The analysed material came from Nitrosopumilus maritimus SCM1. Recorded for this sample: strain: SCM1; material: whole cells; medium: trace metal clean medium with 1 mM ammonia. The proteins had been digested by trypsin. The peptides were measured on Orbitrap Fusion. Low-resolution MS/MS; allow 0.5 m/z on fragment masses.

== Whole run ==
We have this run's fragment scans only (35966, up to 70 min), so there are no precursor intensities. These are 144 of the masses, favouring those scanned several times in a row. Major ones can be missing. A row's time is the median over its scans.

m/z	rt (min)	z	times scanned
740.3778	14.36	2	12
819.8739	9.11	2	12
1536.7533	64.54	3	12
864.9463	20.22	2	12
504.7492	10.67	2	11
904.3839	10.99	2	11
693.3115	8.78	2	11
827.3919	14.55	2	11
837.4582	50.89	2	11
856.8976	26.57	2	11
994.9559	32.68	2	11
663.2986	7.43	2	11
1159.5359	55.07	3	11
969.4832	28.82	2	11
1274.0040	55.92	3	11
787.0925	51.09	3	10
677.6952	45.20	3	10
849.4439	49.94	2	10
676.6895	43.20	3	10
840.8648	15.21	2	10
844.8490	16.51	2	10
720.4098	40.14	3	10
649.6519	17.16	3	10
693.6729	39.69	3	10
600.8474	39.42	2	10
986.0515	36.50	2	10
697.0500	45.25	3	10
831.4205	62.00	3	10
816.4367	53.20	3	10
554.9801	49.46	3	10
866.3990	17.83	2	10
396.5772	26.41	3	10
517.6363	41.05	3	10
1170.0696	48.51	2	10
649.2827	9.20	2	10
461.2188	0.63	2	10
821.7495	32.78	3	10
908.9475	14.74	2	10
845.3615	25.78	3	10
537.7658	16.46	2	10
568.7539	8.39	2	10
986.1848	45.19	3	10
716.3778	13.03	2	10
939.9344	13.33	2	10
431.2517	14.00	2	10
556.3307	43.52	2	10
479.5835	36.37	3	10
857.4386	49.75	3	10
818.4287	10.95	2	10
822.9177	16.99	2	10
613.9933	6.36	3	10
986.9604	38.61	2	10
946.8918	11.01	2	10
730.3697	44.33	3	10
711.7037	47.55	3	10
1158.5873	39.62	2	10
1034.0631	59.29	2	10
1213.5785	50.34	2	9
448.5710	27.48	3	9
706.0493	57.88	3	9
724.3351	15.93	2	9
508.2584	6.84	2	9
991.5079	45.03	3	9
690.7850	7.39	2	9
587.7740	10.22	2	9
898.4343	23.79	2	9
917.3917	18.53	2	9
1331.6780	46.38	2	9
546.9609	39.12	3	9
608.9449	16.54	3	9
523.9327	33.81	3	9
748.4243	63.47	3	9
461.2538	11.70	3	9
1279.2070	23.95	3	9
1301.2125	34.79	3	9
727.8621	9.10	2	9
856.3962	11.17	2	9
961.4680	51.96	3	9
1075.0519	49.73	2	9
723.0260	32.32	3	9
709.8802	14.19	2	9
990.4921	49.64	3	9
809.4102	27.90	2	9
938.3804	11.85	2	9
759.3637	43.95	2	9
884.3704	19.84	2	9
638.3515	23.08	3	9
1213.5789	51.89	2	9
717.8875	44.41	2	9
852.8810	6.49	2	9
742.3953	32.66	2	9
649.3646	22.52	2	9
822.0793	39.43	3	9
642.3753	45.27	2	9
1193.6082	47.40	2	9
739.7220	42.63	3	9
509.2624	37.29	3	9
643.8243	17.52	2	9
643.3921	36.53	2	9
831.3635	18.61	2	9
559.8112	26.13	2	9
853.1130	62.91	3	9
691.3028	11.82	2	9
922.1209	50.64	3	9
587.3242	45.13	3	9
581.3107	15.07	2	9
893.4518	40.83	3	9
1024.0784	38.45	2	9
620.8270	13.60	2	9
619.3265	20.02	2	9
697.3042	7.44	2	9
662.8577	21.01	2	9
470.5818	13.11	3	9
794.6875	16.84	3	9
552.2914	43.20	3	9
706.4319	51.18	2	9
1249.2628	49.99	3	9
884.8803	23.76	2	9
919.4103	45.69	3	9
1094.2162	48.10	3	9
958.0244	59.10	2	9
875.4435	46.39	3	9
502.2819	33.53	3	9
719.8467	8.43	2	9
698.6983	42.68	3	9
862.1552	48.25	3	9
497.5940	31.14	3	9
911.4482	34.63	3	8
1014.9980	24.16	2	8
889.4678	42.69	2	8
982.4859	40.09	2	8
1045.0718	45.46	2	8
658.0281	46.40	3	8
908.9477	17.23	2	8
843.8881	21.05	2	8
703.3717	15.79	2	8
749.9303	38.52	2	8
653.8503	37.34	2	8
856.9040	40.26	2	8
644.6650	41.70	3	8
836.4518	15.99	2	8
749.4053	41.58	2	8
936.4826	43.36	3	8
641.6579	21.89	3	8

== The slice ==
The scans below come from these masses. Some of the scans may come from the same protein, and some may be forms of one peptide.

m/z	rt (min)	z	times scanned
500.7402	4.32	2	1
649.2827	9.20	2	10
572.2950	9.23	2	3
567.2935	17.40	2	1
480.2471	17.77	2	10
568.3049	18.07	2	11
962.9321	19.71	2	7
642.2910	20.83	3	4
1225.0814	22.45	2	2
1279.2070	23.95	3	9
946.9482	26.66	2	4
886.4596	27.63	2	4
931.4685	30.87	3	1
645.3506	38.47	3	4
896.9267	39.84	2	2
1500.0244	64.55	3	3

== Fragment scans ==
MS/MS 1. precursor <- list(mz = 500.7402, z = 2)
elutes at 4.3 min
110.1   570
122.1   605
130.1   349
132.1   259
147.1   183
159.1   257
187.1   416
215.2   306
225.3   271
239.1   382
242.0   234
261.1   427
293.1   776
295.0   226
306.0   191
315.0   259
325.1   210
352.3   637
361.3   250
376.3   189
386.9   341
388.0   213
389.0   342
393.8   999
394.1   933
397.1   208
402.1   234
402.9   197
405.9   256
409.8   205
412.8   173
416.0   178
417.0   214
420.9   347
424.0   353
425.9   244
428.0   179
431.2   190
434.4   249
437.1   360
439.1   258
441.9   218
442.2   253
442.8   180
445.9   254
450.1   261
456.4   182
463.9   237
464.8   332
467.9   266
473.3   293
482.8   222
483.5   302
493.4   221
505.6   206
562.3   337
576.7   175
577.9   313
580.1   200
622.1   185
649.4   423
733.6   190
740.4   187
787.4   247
Likeliest peptide: TLHSDGENK
ID confidence: 99%
Other possibilities: none
Peak assignments:
  110.1 immonium H
  147.1 y1
  187.1 a2
  215.2 b2
  261.1 y2
  352.3 b3
  393.8 y7^2
  562.3 y5
  649.4 y6
  740.4 b7

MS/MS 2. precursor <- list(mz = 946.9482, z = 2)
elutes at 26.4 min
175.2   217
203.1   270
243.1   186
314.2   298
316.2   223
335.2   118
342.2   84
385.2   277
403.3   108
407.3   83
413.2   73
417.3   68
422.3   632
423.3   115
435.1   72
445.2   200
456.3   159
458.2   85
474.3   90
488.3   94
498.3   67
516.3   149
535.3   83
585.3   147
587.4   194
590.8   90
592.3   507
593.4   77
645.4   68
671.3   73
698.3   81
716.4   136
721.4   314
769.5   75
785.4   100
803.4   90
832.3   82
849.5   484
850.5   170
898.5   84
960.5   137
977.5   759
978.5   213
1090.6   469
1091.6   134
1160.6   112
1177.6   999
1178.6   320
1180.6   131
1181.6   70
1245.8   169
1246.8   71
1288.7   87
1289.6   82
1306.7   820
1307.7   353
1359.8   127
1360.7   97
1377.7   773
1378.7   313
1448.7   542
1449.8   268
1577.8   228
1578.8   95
Likeliest peptide: MALEAAESLQQEGISC[Carbamidomethyl]R
ID confidence: 99%
Other possibilities: none
Peak assignments:
  175.2 y1 or a2
  203.1 b2
  316.2 b3
  335.2 y2
  417.3 a4
  422.3 y3
  423.3 y3 iso1
  445.2 b4
  488.3 a5
  498.3 b5-H2O
  516.3 b5
  535.3 y4
  587.4 b6
  592.3 y5
  593.4 y5 iso1
  698.3 b7-H2O
  716.4 b7
  721.4 y6
  785.4 b8-H2O
  803.4 b8
  832.3 y7-NH3
  849.5 y7
  850.5 y7 iso1
  898.5 b9-H2O
  960.5 y8-NH3
  977.5 y8
  978.5 y8 iso1
  1090.6 y9
  1091.6 y9 iso1
  1160.6 y10-NH3
  1177.6 y10
  1178.6 y10 iso1
  1288.7 y11-H2O
  1306.7 y11
  1307.7 y11 iso1
  1359.8 y12-H2O
  1360.7 y12-H2O iso1
  1377.7 y12
  1378.7 y12 iso1
  1448.7 y13
  1449.8 y13 iso1
  1577.8 y14
  1578.8 y14 iso1

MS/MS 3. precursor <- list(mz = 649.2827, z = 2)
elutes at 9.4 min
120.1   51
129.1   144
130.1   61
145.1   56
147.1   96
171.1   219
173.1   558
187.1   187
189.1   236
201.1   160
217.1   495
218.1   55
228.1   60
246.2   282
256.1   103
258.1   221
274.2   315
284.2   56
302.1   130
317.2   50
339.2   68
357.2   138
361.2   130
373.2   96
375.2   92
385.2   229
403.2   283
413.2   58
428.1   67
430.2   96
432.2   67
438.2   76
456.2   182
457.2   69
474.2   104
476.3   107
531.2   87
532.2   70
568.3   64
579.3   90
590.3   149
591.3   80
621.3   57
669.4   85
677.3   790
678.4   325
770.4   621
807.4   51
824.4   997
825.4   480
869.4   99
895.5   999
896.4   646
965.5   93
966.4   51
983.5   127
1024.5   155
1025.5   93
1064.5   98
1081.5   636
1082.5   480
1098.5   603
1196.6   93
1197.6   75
Likeliest peptide: TDGEAFSNDDVK
ID confidence: 99%
Other possibilities: none
Peak assignments:
  120.1 immonium F
  129.1 y1-H2O
  147.1 y1
  189.1 a2
  217.1 b2
  228.1 y2-H2O
  246.2 y2
  256.1 b3-H2O
  274.2 b3
  339.2 y6^2
  361.2 y3
  375.2 a4
  385.2 b4-H2O
  403.2 b4
  456.2 b5-H2O
  474.2 b5
  476.3 y4
  590.3 y5
  621.3 b6
  677.3 y6
  678.4 y6 iso1
  807.4 y7-NH3
  824.4 y7
  825.4 y7 iso1
  895.5 y8
  896.4 y8 iso1
  1024.5 y9
  1025.5 y9 iso1
  1064.5 y10-NH3
  1081.5 y10
  1082.5 y10 iso1
  1196.6 y11
  1197.6 y11 iso1

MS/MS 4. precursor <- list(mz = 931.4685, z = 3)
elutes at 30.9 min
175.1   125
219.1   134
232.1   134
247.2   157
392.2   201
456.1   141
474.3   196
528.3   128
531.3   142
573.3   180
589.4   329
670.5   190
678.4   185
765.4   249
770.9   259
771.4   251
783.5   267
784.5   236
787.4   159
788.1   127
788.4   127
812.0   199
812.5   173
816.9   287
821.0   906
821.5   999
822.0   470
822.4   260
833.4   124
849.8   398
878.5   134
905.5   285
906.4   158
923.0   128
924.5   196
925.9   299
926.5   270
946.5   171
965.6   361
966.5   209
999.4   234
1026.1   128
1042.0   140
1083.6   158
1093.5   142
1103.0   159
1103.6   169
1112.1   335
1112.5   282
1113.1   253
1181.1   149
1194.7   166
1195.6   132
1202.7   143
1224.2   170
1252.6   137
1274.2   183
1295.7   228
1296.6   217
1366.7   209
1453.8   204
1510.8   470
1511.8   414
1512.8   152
Likeliest peptide: FVVSHGGLSVGPDGGSHQQIEDIGIMR
ID confidence: 99%
Other possibilities: none
Peak assignments:
  175.1 y1
  219.1 a2
  247.2 b2
  589.4 y5
  670.5 y11^2
  770.9 y14^2
  833.4 y7
  849.8 y25^3
  905.5 y17^2
  946.5 y8
  965.6 b10-H2O
  966.5 b10-H2O iso1
  1083.6 y21^2
  1103.0 b22^2 or y22-H2O^2
  1112.1 y22^2
  1181.1 y23^2
  1202.7 y10
  1224.2 y24^2
  1252.6 b13
  1366.7 b15
  1453.8 b16

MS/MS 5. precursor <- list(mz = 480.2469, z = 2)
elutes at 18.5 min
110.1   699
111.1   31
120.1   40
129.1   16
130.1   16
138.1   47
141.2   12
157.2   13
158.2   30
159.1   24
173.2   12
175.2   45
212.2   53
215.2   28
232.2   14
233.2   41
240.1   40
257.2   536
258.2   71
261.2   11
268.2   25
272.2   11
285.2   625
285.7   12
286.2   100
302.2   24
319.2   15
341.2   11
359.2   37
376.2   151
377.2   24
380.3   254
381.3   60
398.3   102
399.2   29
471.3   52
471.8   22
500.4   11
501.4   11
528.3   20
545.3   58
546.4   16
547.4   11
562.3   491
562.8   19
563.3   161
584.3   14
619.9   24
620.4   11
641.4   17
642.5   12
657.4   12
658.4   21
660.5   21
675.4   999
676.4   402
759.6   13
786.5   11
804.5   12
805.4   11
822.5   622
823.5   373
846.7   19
Likeliest peptide: HFIWGSGR
ID confidence: 99%
Other possibilities: none
Peak assignments:
  120.1 immonium F
  158.2 y1-NH3
  175.2 y1
  215.2 y2-NH3
  257.2 a2
  285.2 b2
  302.2 y3-NH3
  359.2 y4-NH3
  376.2 y4
  377.2 y4 iso1
  380.3 b3-H2O
  398.3 b3
  399.2 b3 iso1
  471.3 parent-H2O^2
  545.3 y5-NH3
  546.4 y5-NH3 iso1
  562.3 y5
  658.4 y6-NH3
  675.4 y6
  676.4 y6 iso1
  822.5 y7
  823.5 y7 iso1

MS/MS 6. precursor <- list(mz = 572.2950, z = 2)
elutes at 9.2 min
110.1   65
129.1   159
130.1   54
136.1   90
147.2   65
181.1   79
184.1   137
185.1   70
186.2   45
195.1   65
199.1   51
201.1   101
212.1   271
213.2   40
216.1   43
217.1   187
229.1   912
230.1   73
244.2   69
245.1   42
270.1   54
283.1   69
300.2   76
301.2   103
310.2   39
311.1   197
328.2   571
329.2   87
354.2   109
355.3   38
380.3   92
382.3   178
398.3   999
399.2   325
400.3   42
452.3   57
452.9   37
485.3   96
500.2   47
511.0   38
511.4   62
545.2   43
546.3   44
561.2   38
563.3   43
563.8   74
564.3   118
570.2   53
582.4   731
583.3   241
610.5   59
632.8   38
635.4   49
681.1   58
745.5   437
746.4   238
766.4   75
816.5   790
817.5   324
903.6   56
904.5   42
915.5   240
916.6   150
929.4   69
Likeliest peptide: NNVAYPSPPGK
ID confidence: 99%
Other possibilities: none
Peak assignments:
  129.1 y1-H2O
  136.1 immonium Y
  147.2 y1
  201.1 a2
  212.1 b2-NH3
  229.1 b2
  300.2 a3
  301.2 y3
  310.2 b3-H2O
  311.1 b3-NH3
  328.2 b3
  380.3 y4-H2O
  382.3 b4-NH3
  398.3 y4
  485.3 y5
  563.3 parent-H2O^2
  582.4 y6
  583.3 y6 iso1
  745.5 y7
  746.4 b7
  816.5 y8
  817.5 y8 iso1
  915.5 y9
  916.6 y9 iso1

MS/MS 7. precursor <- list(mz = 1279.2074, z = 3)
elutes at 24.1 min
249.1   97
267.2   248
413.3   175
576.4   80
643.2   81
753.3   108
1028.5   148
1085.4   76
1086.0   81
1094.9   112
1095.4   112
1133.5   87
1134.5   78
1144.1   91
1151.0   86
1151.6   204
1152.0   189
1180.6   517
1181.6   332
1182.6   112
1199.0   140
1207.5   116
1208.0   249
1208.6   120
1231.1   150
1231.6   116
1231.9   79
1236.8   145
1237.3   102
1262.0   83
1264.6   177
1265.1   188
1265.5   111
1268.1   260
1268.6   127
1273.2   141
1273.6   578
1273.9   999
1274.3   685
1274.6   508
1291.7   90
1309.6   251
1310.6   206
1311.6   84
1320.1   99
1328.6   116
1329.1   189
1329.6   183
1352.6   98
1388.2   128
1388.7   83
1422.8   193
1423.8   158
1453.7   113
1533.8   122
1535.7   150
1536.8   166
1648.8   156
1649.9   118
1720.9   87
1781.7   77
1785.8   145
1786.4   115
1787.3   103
Likeliest peptide: EHDC[Carbamidomethyl]TQC[Carbamidomethyl]MAC[Carbamidomethyl]QEAC[Carbamidomethyl]PTHAILIEPSYQEYHEK
ID confidence: 90%
Other possibilities: none
Peak assignments:
  249.1 b2-H2O
  267.2 b2
  413.3 y3
  576.4 y4
  643.2 b5
  753.3 b6-H2O
  1085.4 b18-H2O^2
  1133.5 b9
  1134.5 b9 iso1
  1151.0 b19^2
  1180.6 y9
  1181.6 y9 iso1
  1207.5 b20^2
  1273.6 parent-H2O^3
  1291.7 y10-H2O
  1309.6 y10
  1310.6 y10 iso1
  1328.6 b22^2
  1422.8 y11
  1423.8 y11 iso1
  1535.7 y12
  1536.8 y12 iso1
  1648.8 y13
  1649.9 y13 iso1
  1781.7 b14

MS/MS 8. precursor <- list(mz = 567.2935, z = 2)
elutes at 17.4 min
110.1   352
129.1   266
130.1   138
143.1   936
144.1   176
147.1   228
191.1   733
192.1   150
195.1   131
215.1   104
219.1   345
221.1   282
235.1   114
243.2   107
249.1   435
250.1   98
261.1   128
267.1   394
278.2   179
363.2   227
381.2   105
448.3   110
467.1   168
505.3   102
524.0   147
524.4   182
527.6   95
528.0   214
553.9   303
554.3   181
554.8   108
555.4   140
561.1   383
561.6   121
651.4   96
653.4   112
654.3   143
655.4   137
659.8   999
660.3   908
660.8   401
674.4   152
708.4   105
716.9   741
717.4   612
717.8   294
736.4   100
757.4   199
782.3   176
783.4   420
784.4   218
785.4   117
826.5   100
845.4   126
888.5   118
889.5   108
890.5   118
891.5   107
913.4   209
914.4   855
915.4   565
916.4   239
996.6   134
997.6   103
Likeliest peptide: HGITSFNMVK
ID confidence: 90%
Other possibilities: none
Peak assignments:
  129.1 y1-H2O
  147.1 y1
  195.1 b2
  363.2 y6^2
  381.2 a4
  708.4 y6-NH3
  757.4 b7
  826.5 y7
  888.5 b8
  996.6 y9
  997.6 y9 iso1

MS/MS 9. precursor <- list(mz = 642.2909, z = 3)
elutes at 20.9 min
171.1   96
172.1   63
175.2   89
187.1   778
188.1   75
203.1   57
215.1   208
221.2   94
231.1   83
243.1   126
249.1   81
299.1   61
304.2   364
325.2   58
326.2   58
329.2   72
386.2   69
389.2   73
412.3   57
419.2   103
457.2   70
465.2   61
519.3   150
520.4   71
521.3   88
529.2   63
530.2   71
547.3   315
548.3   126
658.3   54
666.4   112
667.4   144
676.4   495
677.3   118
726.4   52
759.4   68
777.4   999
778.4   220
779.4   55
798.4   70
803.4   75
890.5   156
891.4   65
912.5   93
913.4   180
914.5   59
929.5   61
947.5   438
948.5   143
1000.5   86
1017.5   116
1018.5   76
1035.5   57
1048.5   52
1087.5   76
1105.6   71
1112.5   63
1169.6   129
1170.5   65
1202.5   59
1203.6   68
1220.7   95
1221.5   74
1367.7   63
Likeliest peptide: DVNGATFDGTGLTEQDER
ID confidence: 99%
Other possibilities: none
Peak assignments:
  175.2 y1
  187.1 a2
  215.1 b2
  304.2 y2
  329.2 b3
  386.2 b4
  389.2 y6^2
  419.2 y3
  457.2 b5
  529.2 y4-H2O
  547.3 y4
  548.3 y4 iso1
  658.3 y5-H2O
  676.4 y5
  677.3 y5 iso1
  759.4 y6-H2O
  777.4 y6
  778.4 y6 iso1
  803.4 b8-NH3
  890.5 y7
  891.4 y7 iso1
  929.5 y8-H2O
  947.5 y8
  948.5 y8 iso1
  1017.5 b11-H2O
  1018.5 b11-H2O iso1
  1035.5 b11
  1048.5 y9
  1105.6 y10
  1203.6 y11-NH3
  1220.7 y11
  1221.5 y11 iso1
  1367.7 y12

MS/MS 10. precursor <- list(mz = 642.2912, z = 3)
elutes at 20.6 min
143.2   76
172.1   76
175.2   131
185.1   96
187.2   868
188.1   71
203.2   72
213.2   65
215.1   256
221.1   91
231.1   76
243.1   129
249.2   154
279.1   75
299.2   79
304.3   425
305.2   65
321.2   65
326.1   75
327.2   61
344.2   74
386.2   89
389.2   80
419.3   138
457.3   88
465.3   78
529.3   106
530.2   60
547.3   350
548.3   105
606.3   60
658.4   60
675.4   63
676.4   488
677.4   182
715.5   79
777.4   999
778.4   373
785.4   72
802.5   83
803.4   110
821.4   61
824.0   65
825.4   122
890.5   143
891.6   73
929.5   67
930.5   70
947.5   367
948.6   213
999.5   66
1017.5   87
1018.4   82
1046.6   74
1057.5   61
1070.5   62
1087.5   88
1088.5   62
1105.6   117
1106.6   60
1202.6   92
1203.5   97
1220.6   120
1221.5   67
The same precursor as scan 9 and at about the same time. Shared peaks include scan 9's y4, y5, y6, y6^2, y7, y8, y10 and y11.
Likeliest peptide: DVNGATFDGTGLTEQDER
ID confidence: 99%
Other possibilities: none
Peak assignments:
  175.2 y1
  187.2 a2
  215.1 b2
  304.3 y2
  386.2 b4
  389.2 y6^2
  419.3 y3
  457.3 b5
  529.3 y4-H2O
  547.3 y4
  548.3 y4 iso1
  658.4 y5-H2O
  675.4 y12-H2O^2
  676.4 y5
  677.4 y5 iso1
  777.4 y6
  778.4 y6 iso1
  802.5 b16-H2O^2 or b8-H2O
  803.4 b8-NH3
  890.5 y7
  891.6 y7 iso1
  929.5 y8-H2O
  930.5 y8-NH3
  947.5 y8
  948.6 y8 iso1
  1017.5 b11-H2O
  1105.6 y10
  1106.6 y10 iso1
  1202.6 y11-H2O
  1220.6 y11
  1221.5 y11 iso1

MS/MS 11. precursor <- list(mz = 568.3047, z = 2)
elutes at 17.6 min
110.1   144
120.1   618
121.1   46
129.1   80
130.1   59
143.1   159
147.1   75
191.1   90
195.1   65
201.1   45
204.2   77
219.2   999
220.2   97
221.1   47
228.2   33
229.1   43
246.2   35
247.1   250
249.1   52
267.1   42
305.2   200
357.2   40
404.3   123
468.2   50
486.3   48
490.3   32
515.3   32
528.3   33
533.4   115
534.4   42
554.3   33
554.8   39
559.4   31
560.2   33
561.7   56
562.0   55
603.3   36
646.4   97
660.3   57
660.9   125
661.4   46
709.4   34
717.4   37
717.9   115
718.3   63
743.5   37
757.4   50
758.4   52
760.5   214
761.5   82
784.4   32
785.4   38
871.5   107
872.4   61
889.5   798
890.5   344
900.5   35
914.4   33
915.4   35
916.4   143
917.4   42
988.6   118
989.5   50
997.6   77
Likeliest peptide: FVENLEVTGK
ID confidence: 99%
Other possibilities: none
Peak assignments:
  129.1 y1-H2O
  147.1 y1
  204.2 y2
  219.2 a2
  229.1 b2-H2O
  247.1 b2
  305.2 y3
  404.3 y4
  490.3 b4
  515.3 y5-H2O
  533.4 y5
  534.4 y5 iso1
  559.4 parent-H2O^2
  603.3 b5
  646.4 y6
  743.5 y7-NH3
  760.5 y7
  761.5 y7 iso1
  871.5 y8-H2O
  889.5 y8
  890.5 y8 iso1
  914.4 b8-H2O
  915.4 b8-NH3
  988.6 y9
  989.5 b9

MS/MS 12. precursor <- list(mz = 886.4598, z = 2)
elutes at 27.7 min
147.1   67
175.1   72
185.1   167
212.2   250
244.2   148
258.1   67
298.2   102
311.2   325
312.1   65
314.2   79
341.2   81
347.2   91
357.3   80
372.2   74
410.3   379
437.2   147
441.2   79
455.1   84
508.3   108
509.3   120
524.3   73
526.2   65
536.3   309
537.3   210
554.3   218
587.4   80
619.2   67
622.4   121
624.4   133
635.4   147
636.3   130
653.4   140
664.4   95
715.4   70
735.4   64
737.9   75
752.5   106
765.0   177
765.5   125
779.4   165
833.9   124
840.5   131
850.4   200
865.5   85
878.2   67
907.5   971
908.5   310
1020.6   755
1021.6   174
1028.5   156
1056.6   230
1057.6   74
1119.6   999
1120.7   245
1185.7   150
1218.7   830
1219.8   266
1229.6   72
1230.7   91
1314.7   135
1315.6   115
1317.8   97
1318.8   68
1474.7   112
Likeliest peptide: ENPNVVVLGADTTDSLK
ID confidence: 99%
Other possibilities: none
Peak assignments:
  147.1 y1
  244.2 b2
  341.2 b3
  347.2 y3
  437.2 b4-H2O
  455.1 b4
  526.2 a5
  536.3 b5-H2O
  554.3 b5
  635.4 b6-H2O
  653.4 b6
  664.4 y6
  735.4 b7-NH3
  752.5 b7
  765.0 y15^2
  779.4 y7
  850.4 y8
  865.5 b8
  878.2 parent-NH3^2
  907.5 y9
  908.5 y9 iso1
  1020.6 y10
  1021.6 y10 iso1
  1119.6 y11
  1120.7 y11 iso1
  1218.7 y12
  1219.8 y12 iso1
  1317.8 y13
  1318.8 y13 iso1

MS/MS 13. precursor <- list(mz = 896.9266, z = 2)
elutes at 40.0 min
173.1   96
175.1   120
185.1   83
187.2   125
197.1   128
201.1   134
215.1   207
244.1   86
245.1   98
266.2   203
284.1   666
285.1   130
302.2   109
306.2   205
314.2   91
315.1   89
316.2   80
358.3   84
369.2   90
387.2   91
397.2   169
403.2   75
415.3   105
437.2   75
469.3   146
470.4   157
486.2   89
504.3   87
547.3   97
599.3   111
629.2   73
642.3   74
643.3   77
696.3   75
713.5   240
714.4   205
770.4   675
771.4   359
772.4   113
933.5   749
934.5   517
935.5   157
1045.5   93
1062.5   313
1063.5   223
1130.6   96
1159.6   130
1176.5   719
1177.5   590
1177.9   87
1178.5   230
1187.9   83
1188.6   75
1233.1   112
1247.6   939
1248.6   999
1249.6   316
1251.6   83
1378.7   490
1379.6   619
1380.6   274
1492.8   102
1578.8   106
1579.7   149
Likeliest peptide: LTSLMANEYGPFYMR
ID confidence: 99%
Other possibilities: none
Peak assignments:
  175.1 y1
  187.2 a2
  197.1 b2-H2O
  215.1 b2
  284.1 b3-H2O
  302.2 b3
  306.2 y2
  387.2 a4
  397.2 b4-H2O
  415.3 b4
  469.3 y3
  599.3 b6-H2O or y4-NH3
  696.3 y5-NH3
  713.5 y5
  770.4 y6
  771.4 y6 iso1
  933.5 y7
  934.5 y7 iso1
  1045.5 y8-NH3
  1062.5 y8
  1159.6 b11-H2O or y9-NH3
  1176.5 y9
  1177.5 y9 iso1
  1247.6 y10
  1378.7 y11
  1578.8 y13

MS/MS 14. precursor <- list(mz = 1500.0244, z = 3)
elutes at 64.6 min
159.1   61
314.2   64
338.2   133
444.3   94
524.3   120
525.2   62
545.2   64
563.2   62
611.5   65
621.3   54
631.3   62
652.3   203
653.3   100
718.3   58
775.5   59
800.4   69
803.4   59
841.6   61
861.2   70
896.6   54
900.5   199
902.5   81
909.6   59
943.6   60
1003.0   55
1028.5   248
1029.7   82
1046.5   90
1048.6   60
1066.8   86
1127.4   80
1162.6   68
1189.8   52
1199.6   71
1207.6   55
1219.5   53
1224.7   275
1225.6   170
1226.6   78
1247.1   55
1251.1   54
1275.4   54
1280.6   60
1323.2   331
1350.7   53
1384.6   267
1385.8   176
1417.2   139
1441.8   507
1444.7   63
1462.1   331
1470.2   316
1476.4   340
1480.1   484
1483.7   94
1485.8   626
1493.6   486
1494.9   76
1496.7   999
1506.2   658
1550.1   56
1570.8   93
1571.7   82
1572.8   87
Likeliest peptide: GEEQVPLGIHGTTVAVDWDSC[Carbamidomethyl]VAAGSC[Carbamidomethyl]MSVC[Carbamidomethyl]PVQTFQWYR
ID confidence: 90%
Other possibilities: none
Peak assignments:
  338.2 y2
  444.3 b4
  524.3 y3
  652.3 y4
  653.3 y4 iso1
  900.5 y6
  1003.0 b19^2
  1028.5 y7
  1029.7 y7 iso1
  1046.5 b20^2
  1127.4 y8
  1207.6 y9-NH3
  1224.7 y9
  1225.6 y9 iso1
  1247.1 b24^2
  1384.6 y10
  1385.8 y10 iso1
  1483.7 y11
  1570.8 y12
  1571.7 y12 iso1

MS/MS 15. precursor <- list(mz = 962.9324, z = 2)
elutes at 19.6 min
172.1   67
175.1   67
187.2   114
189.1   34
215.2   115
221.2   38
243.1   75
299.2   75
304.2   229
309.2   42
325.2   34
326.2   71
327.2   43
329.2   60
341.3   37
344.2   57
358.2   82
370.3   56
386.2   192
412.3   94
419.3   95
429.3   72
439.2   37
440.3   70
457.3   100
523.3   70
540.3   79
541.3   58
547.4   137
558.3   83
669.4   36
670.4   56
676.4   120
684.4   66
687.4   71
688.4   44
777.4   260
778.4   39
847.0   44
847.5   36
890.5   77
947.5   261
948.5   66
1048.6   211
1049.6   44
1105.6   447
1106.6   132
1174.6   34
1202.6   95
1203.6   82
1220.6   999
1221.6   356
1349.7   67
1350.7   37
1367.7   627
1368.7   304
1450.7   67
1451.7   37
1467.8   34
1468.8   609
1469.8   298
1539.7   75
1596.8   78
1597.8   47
Same neutral mass as scan 9, in a different charge state. The peaks in common include that scan's y5, y6, y7, y8, y9, y10, y11 and y12.
Likeliest peptide: DVNGATFDGTGLTEQDER
ID confidence: 99%
Other possibilities: none
Peak assignments:
  175.1 y1
  187.2 a2
  215.2 b2
  304.2 y2
  329.2 b3
  358.2 a4
  386.2 b4
  419.3 y3
  429.3 a5
  439.2 b5-H2O
  440.3 b5-NH3
  457.3 b5
  540.3 b6-H2O
  547.4 y4
  558.3 b6
  676.4 y5
  684.4 y12^2
  687.4 b7-H2O
  777.4 y6
  778.4 y6 iso1
  847.0 y16-H2O^2
  890.5 y7
  947.5 y8
  948.5 y8 iso1
  1048.6 y9
  1049.6 y9 iso1
  1105.6 y10
  1106.6 y10 iso1
  1202.6 y11-H2O
  1203.6 y11-H2O iso1
  1220.6 y11
  1221.6 y11 iso1
  1349.7 y12-H2O
  1367.7 y12
  1368.7 y12 iso1
  1450.7 y13-H2O
  1468.8 y13
  1469.8 y13 iso1
  1539.7 y14
  1596.8 y15
  1597.8 y15 iso1

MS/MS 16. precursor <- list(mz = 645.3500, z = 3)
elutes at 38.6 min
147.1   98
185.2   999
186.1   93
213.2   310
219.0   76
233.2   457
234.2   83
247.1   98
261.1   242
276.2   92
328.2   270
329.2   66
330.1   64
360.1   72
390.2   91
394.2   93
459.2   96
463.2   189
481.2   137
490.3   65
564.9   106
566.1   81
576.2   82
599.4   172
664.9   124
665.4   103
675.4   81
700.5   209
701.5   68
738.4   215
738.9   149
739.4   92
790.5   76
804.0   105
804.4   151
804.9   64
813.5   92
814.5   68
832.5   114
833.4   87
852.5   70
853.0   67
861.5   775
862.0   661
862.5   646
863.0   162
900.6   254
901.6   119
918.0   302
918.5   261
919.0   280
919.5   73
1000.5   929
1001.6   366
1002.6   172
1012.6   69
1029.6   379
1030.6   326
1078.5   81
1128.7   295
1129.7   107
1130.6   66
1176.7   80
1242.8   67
Likeliest peptide: VLDMFSIKPIDNATLEK
ID confidence: 99%
Other possibilities: none
Peak assignments:
  147.1 y1
  185.2 a2
  213.2 b2
  276.2 y2
  328.2 b3
  459.2 b4
  490.3 y4
  564.9 y10^2
  664.9 y12^2
  675.4 y6
  738.4 y13^2
  790.5 y7
  804.4 y14^2
  852.5 y15-H2O^2
  861.5 y15^2
  918.0 y16^2
  1000.5 y9
  1001.6 y9 iso1
  1128.7 y10
  1129.7 y10 iso1
  1242.8 b11-NH3

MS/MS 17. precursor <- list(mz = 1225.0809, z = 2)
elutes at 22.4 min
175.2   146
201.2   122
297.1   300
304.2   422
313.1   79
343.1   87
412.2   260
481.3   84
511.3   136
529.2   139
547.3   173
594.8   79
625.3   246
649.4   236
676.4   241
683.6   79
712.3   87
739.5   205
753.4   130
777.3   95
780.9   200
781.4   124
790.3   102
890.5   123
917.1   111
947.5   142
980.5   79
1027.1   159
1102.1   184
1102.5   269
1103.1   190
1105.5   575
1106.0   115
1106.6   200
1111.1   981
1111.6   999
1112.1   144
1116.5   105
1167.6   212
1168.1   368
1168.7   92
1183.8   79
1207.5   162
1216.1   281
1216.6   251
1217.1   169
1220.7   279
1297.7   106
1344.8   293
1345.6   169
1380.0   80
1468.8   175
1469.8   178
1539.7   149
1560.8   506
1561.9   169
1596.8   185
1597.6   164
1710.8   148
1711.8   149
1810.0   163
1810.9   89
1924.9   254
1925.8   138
Compared with scan 10, this peptide measures about 524.30 Da heavier. Recurring here: that scan's y2, y4, y5, y6, y7, y8, y10 and y11. Shifted by that mass: scan 10's b2 to 739.5 (b7 here).
Likeliest peptide: DIPAKDVNGATFDGTGLTEQDER
ID confidence: 99%
Other possibilities: none
Peak assignments:
  175.2 y1
  201.2 a2
  304.2 y2
  529.2 y4-H2O
  547.3 y4
  676.4 y5
  739.5 b7
  777.3 y6
  890.5 y7
  947.5 y8
  1027.1 y19^2
  1102.1 y21-H2O^2
  1105.5 y10
  1111.1 y21^2
  1167.6 y22^2
  1216.1 parent-H2O^2
  1220.7 y11
  1344.8 b13
  1345.6 b13 iso1
  1468.8 y13
  1469.8 y13 iso1
  1539.7 y14
  1596.8 y15
  1597.6 y15 iso1
  1710.8 y16
  1711.8 y16 iso1
  1810.0 y17
  1810.9 y17 iso1
  1924.9 y18
  1925.8 y18 iso1

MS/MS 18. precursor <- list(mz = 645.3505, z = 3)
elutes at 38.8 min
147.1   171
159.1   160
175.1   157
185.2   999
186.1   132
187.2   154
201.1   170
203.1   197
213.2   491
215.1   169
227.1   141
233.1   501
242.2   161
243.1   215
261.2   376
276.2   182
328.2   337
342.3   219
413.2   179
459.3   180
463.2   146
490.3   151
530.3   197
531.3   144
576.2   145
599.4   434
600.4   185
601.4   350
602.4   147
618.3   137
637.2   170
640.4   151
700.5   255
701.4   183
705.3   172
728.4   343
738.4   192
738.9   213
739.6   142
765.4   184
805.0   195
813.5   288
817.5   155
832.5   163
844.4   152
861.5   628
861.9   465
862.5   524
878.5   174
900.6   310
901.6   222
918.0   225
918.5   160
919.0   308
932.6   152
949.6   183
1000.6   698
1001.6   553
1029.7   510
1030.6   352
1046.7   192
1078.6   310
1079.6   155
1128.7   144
The same precursor as scan 16 and at about the same time. The peaks in common include scan 16's y1, y2, y4, y9, y10, y13^2, y15^2 and y16^2.
Likeliest peptide: VLDMFSIKPIDNATLEK
ID confidence: 99%
Other possibilities: none
Peak assignments:
  147.1 y1
  185.2 a2
  213.2 b2
  276.2 y2
  328.2 b3
  459.3 b4
  490.3 y4
  738.4 y13^2
  861.5 y15^2
  918.0 y16^2
  1000.6 y9
  1001.6 y9 iso1
  1128.7 y10

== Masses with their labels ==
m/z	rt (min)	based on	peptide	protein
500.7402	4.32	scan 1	TLHSDGENK	4Fe-4S ferredoxin iron-sulfur binding domain protein (A9A307)
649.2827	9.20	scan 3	TDGEAFSNDDVK	4Fe-4S ferredoxin iron-sulfur binding domain protein (A9A307)
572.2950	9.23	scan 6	NNVAYPSPPGK	Transketolase central region (A9A412)
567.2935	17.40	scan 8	HGITSFNMVK	Transketolase central region (A9A412)
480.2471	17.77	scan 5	HFIWGSGR	4Fe-4S ferredoxin iron-sulfur binding domain protein (A9A307)
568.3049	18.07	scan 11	FVENLEVTGK	4Fe-4S ferredoxin iron-sulfur binding domain protein (A9A307)
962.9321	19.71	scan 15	DVNGATFDGTGLTEQDER	4Fe-4S ferredoxin iron-sulfur binding domain protein (A9A307)
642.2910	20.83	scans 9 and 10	DVNGATFDGTGLTEQDER	4Fe-4S ferredoxin iron-sulfur binding domain protein (A9A307)
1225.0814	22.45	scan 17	DIPAKDVNGATFDGTGLTEQDER	4Fe-4S ferredoxin iron-sulfur binding domain protein (A9A307)
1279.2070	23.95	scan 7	EHDC[Carbamidomethyl]TQC[Carbamidomethyl]MAC[Carbamidomethyl]QEAC[Carbamidomethyl]PTHAILIEPSYQEYHEK	4Fe-4S ferredoxin iron-sulfur binding domain protein (A9A307)
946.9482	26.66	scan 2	MALEAAESLQQEGISC[Carbamidomethyl]R	Transketolase central region (A9A412)
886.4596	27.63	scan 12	ENPNVVVLGADTTDSLK	Transketolase central region (A9A412)
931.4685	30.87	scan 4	FVVSHGGLSVGPDGGSHQQIEDIGIMR	Transketolase central region (A9A412)
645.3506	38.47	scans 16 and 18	VLDMFSIKPIDNATLEK	Transketolase central region (A9A412)
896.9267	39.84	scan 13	LTSLMANEYGPFYMR	Transketolase central region (A9A412)
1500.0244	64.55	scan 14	GEEQVPLGIHGTTVAVDWDSC[Carbamidomethyl]VAAGSC[Carbamidomethyl]MSVC[Carbamidomethyl]PVQTFQWYR	4Fe-4S ferredoxin iron-sulfur binding domain protein (A9A307)

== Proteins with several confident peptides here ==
- Scans 1, 3, 5, 7, 9, 10, 11, 14, 15 and 17: 8 peptides of 4Fe-4S ferredoxin iron-sulfur binding domain protein (Nmar_0239, A9A307). These scans cover residues 7-45, 52-91, 95-117 and 129-159 of its 178 residues.
- Scans 2, 4, 6, 8, 12, 13, 16 and 18: 7 peptides of Transketolase central region (Nmar_0300, A9A412). These scans cover residues 23-39, 94-104, 111-137, 156-170, 211-244 and 305-314 of its 324 residues.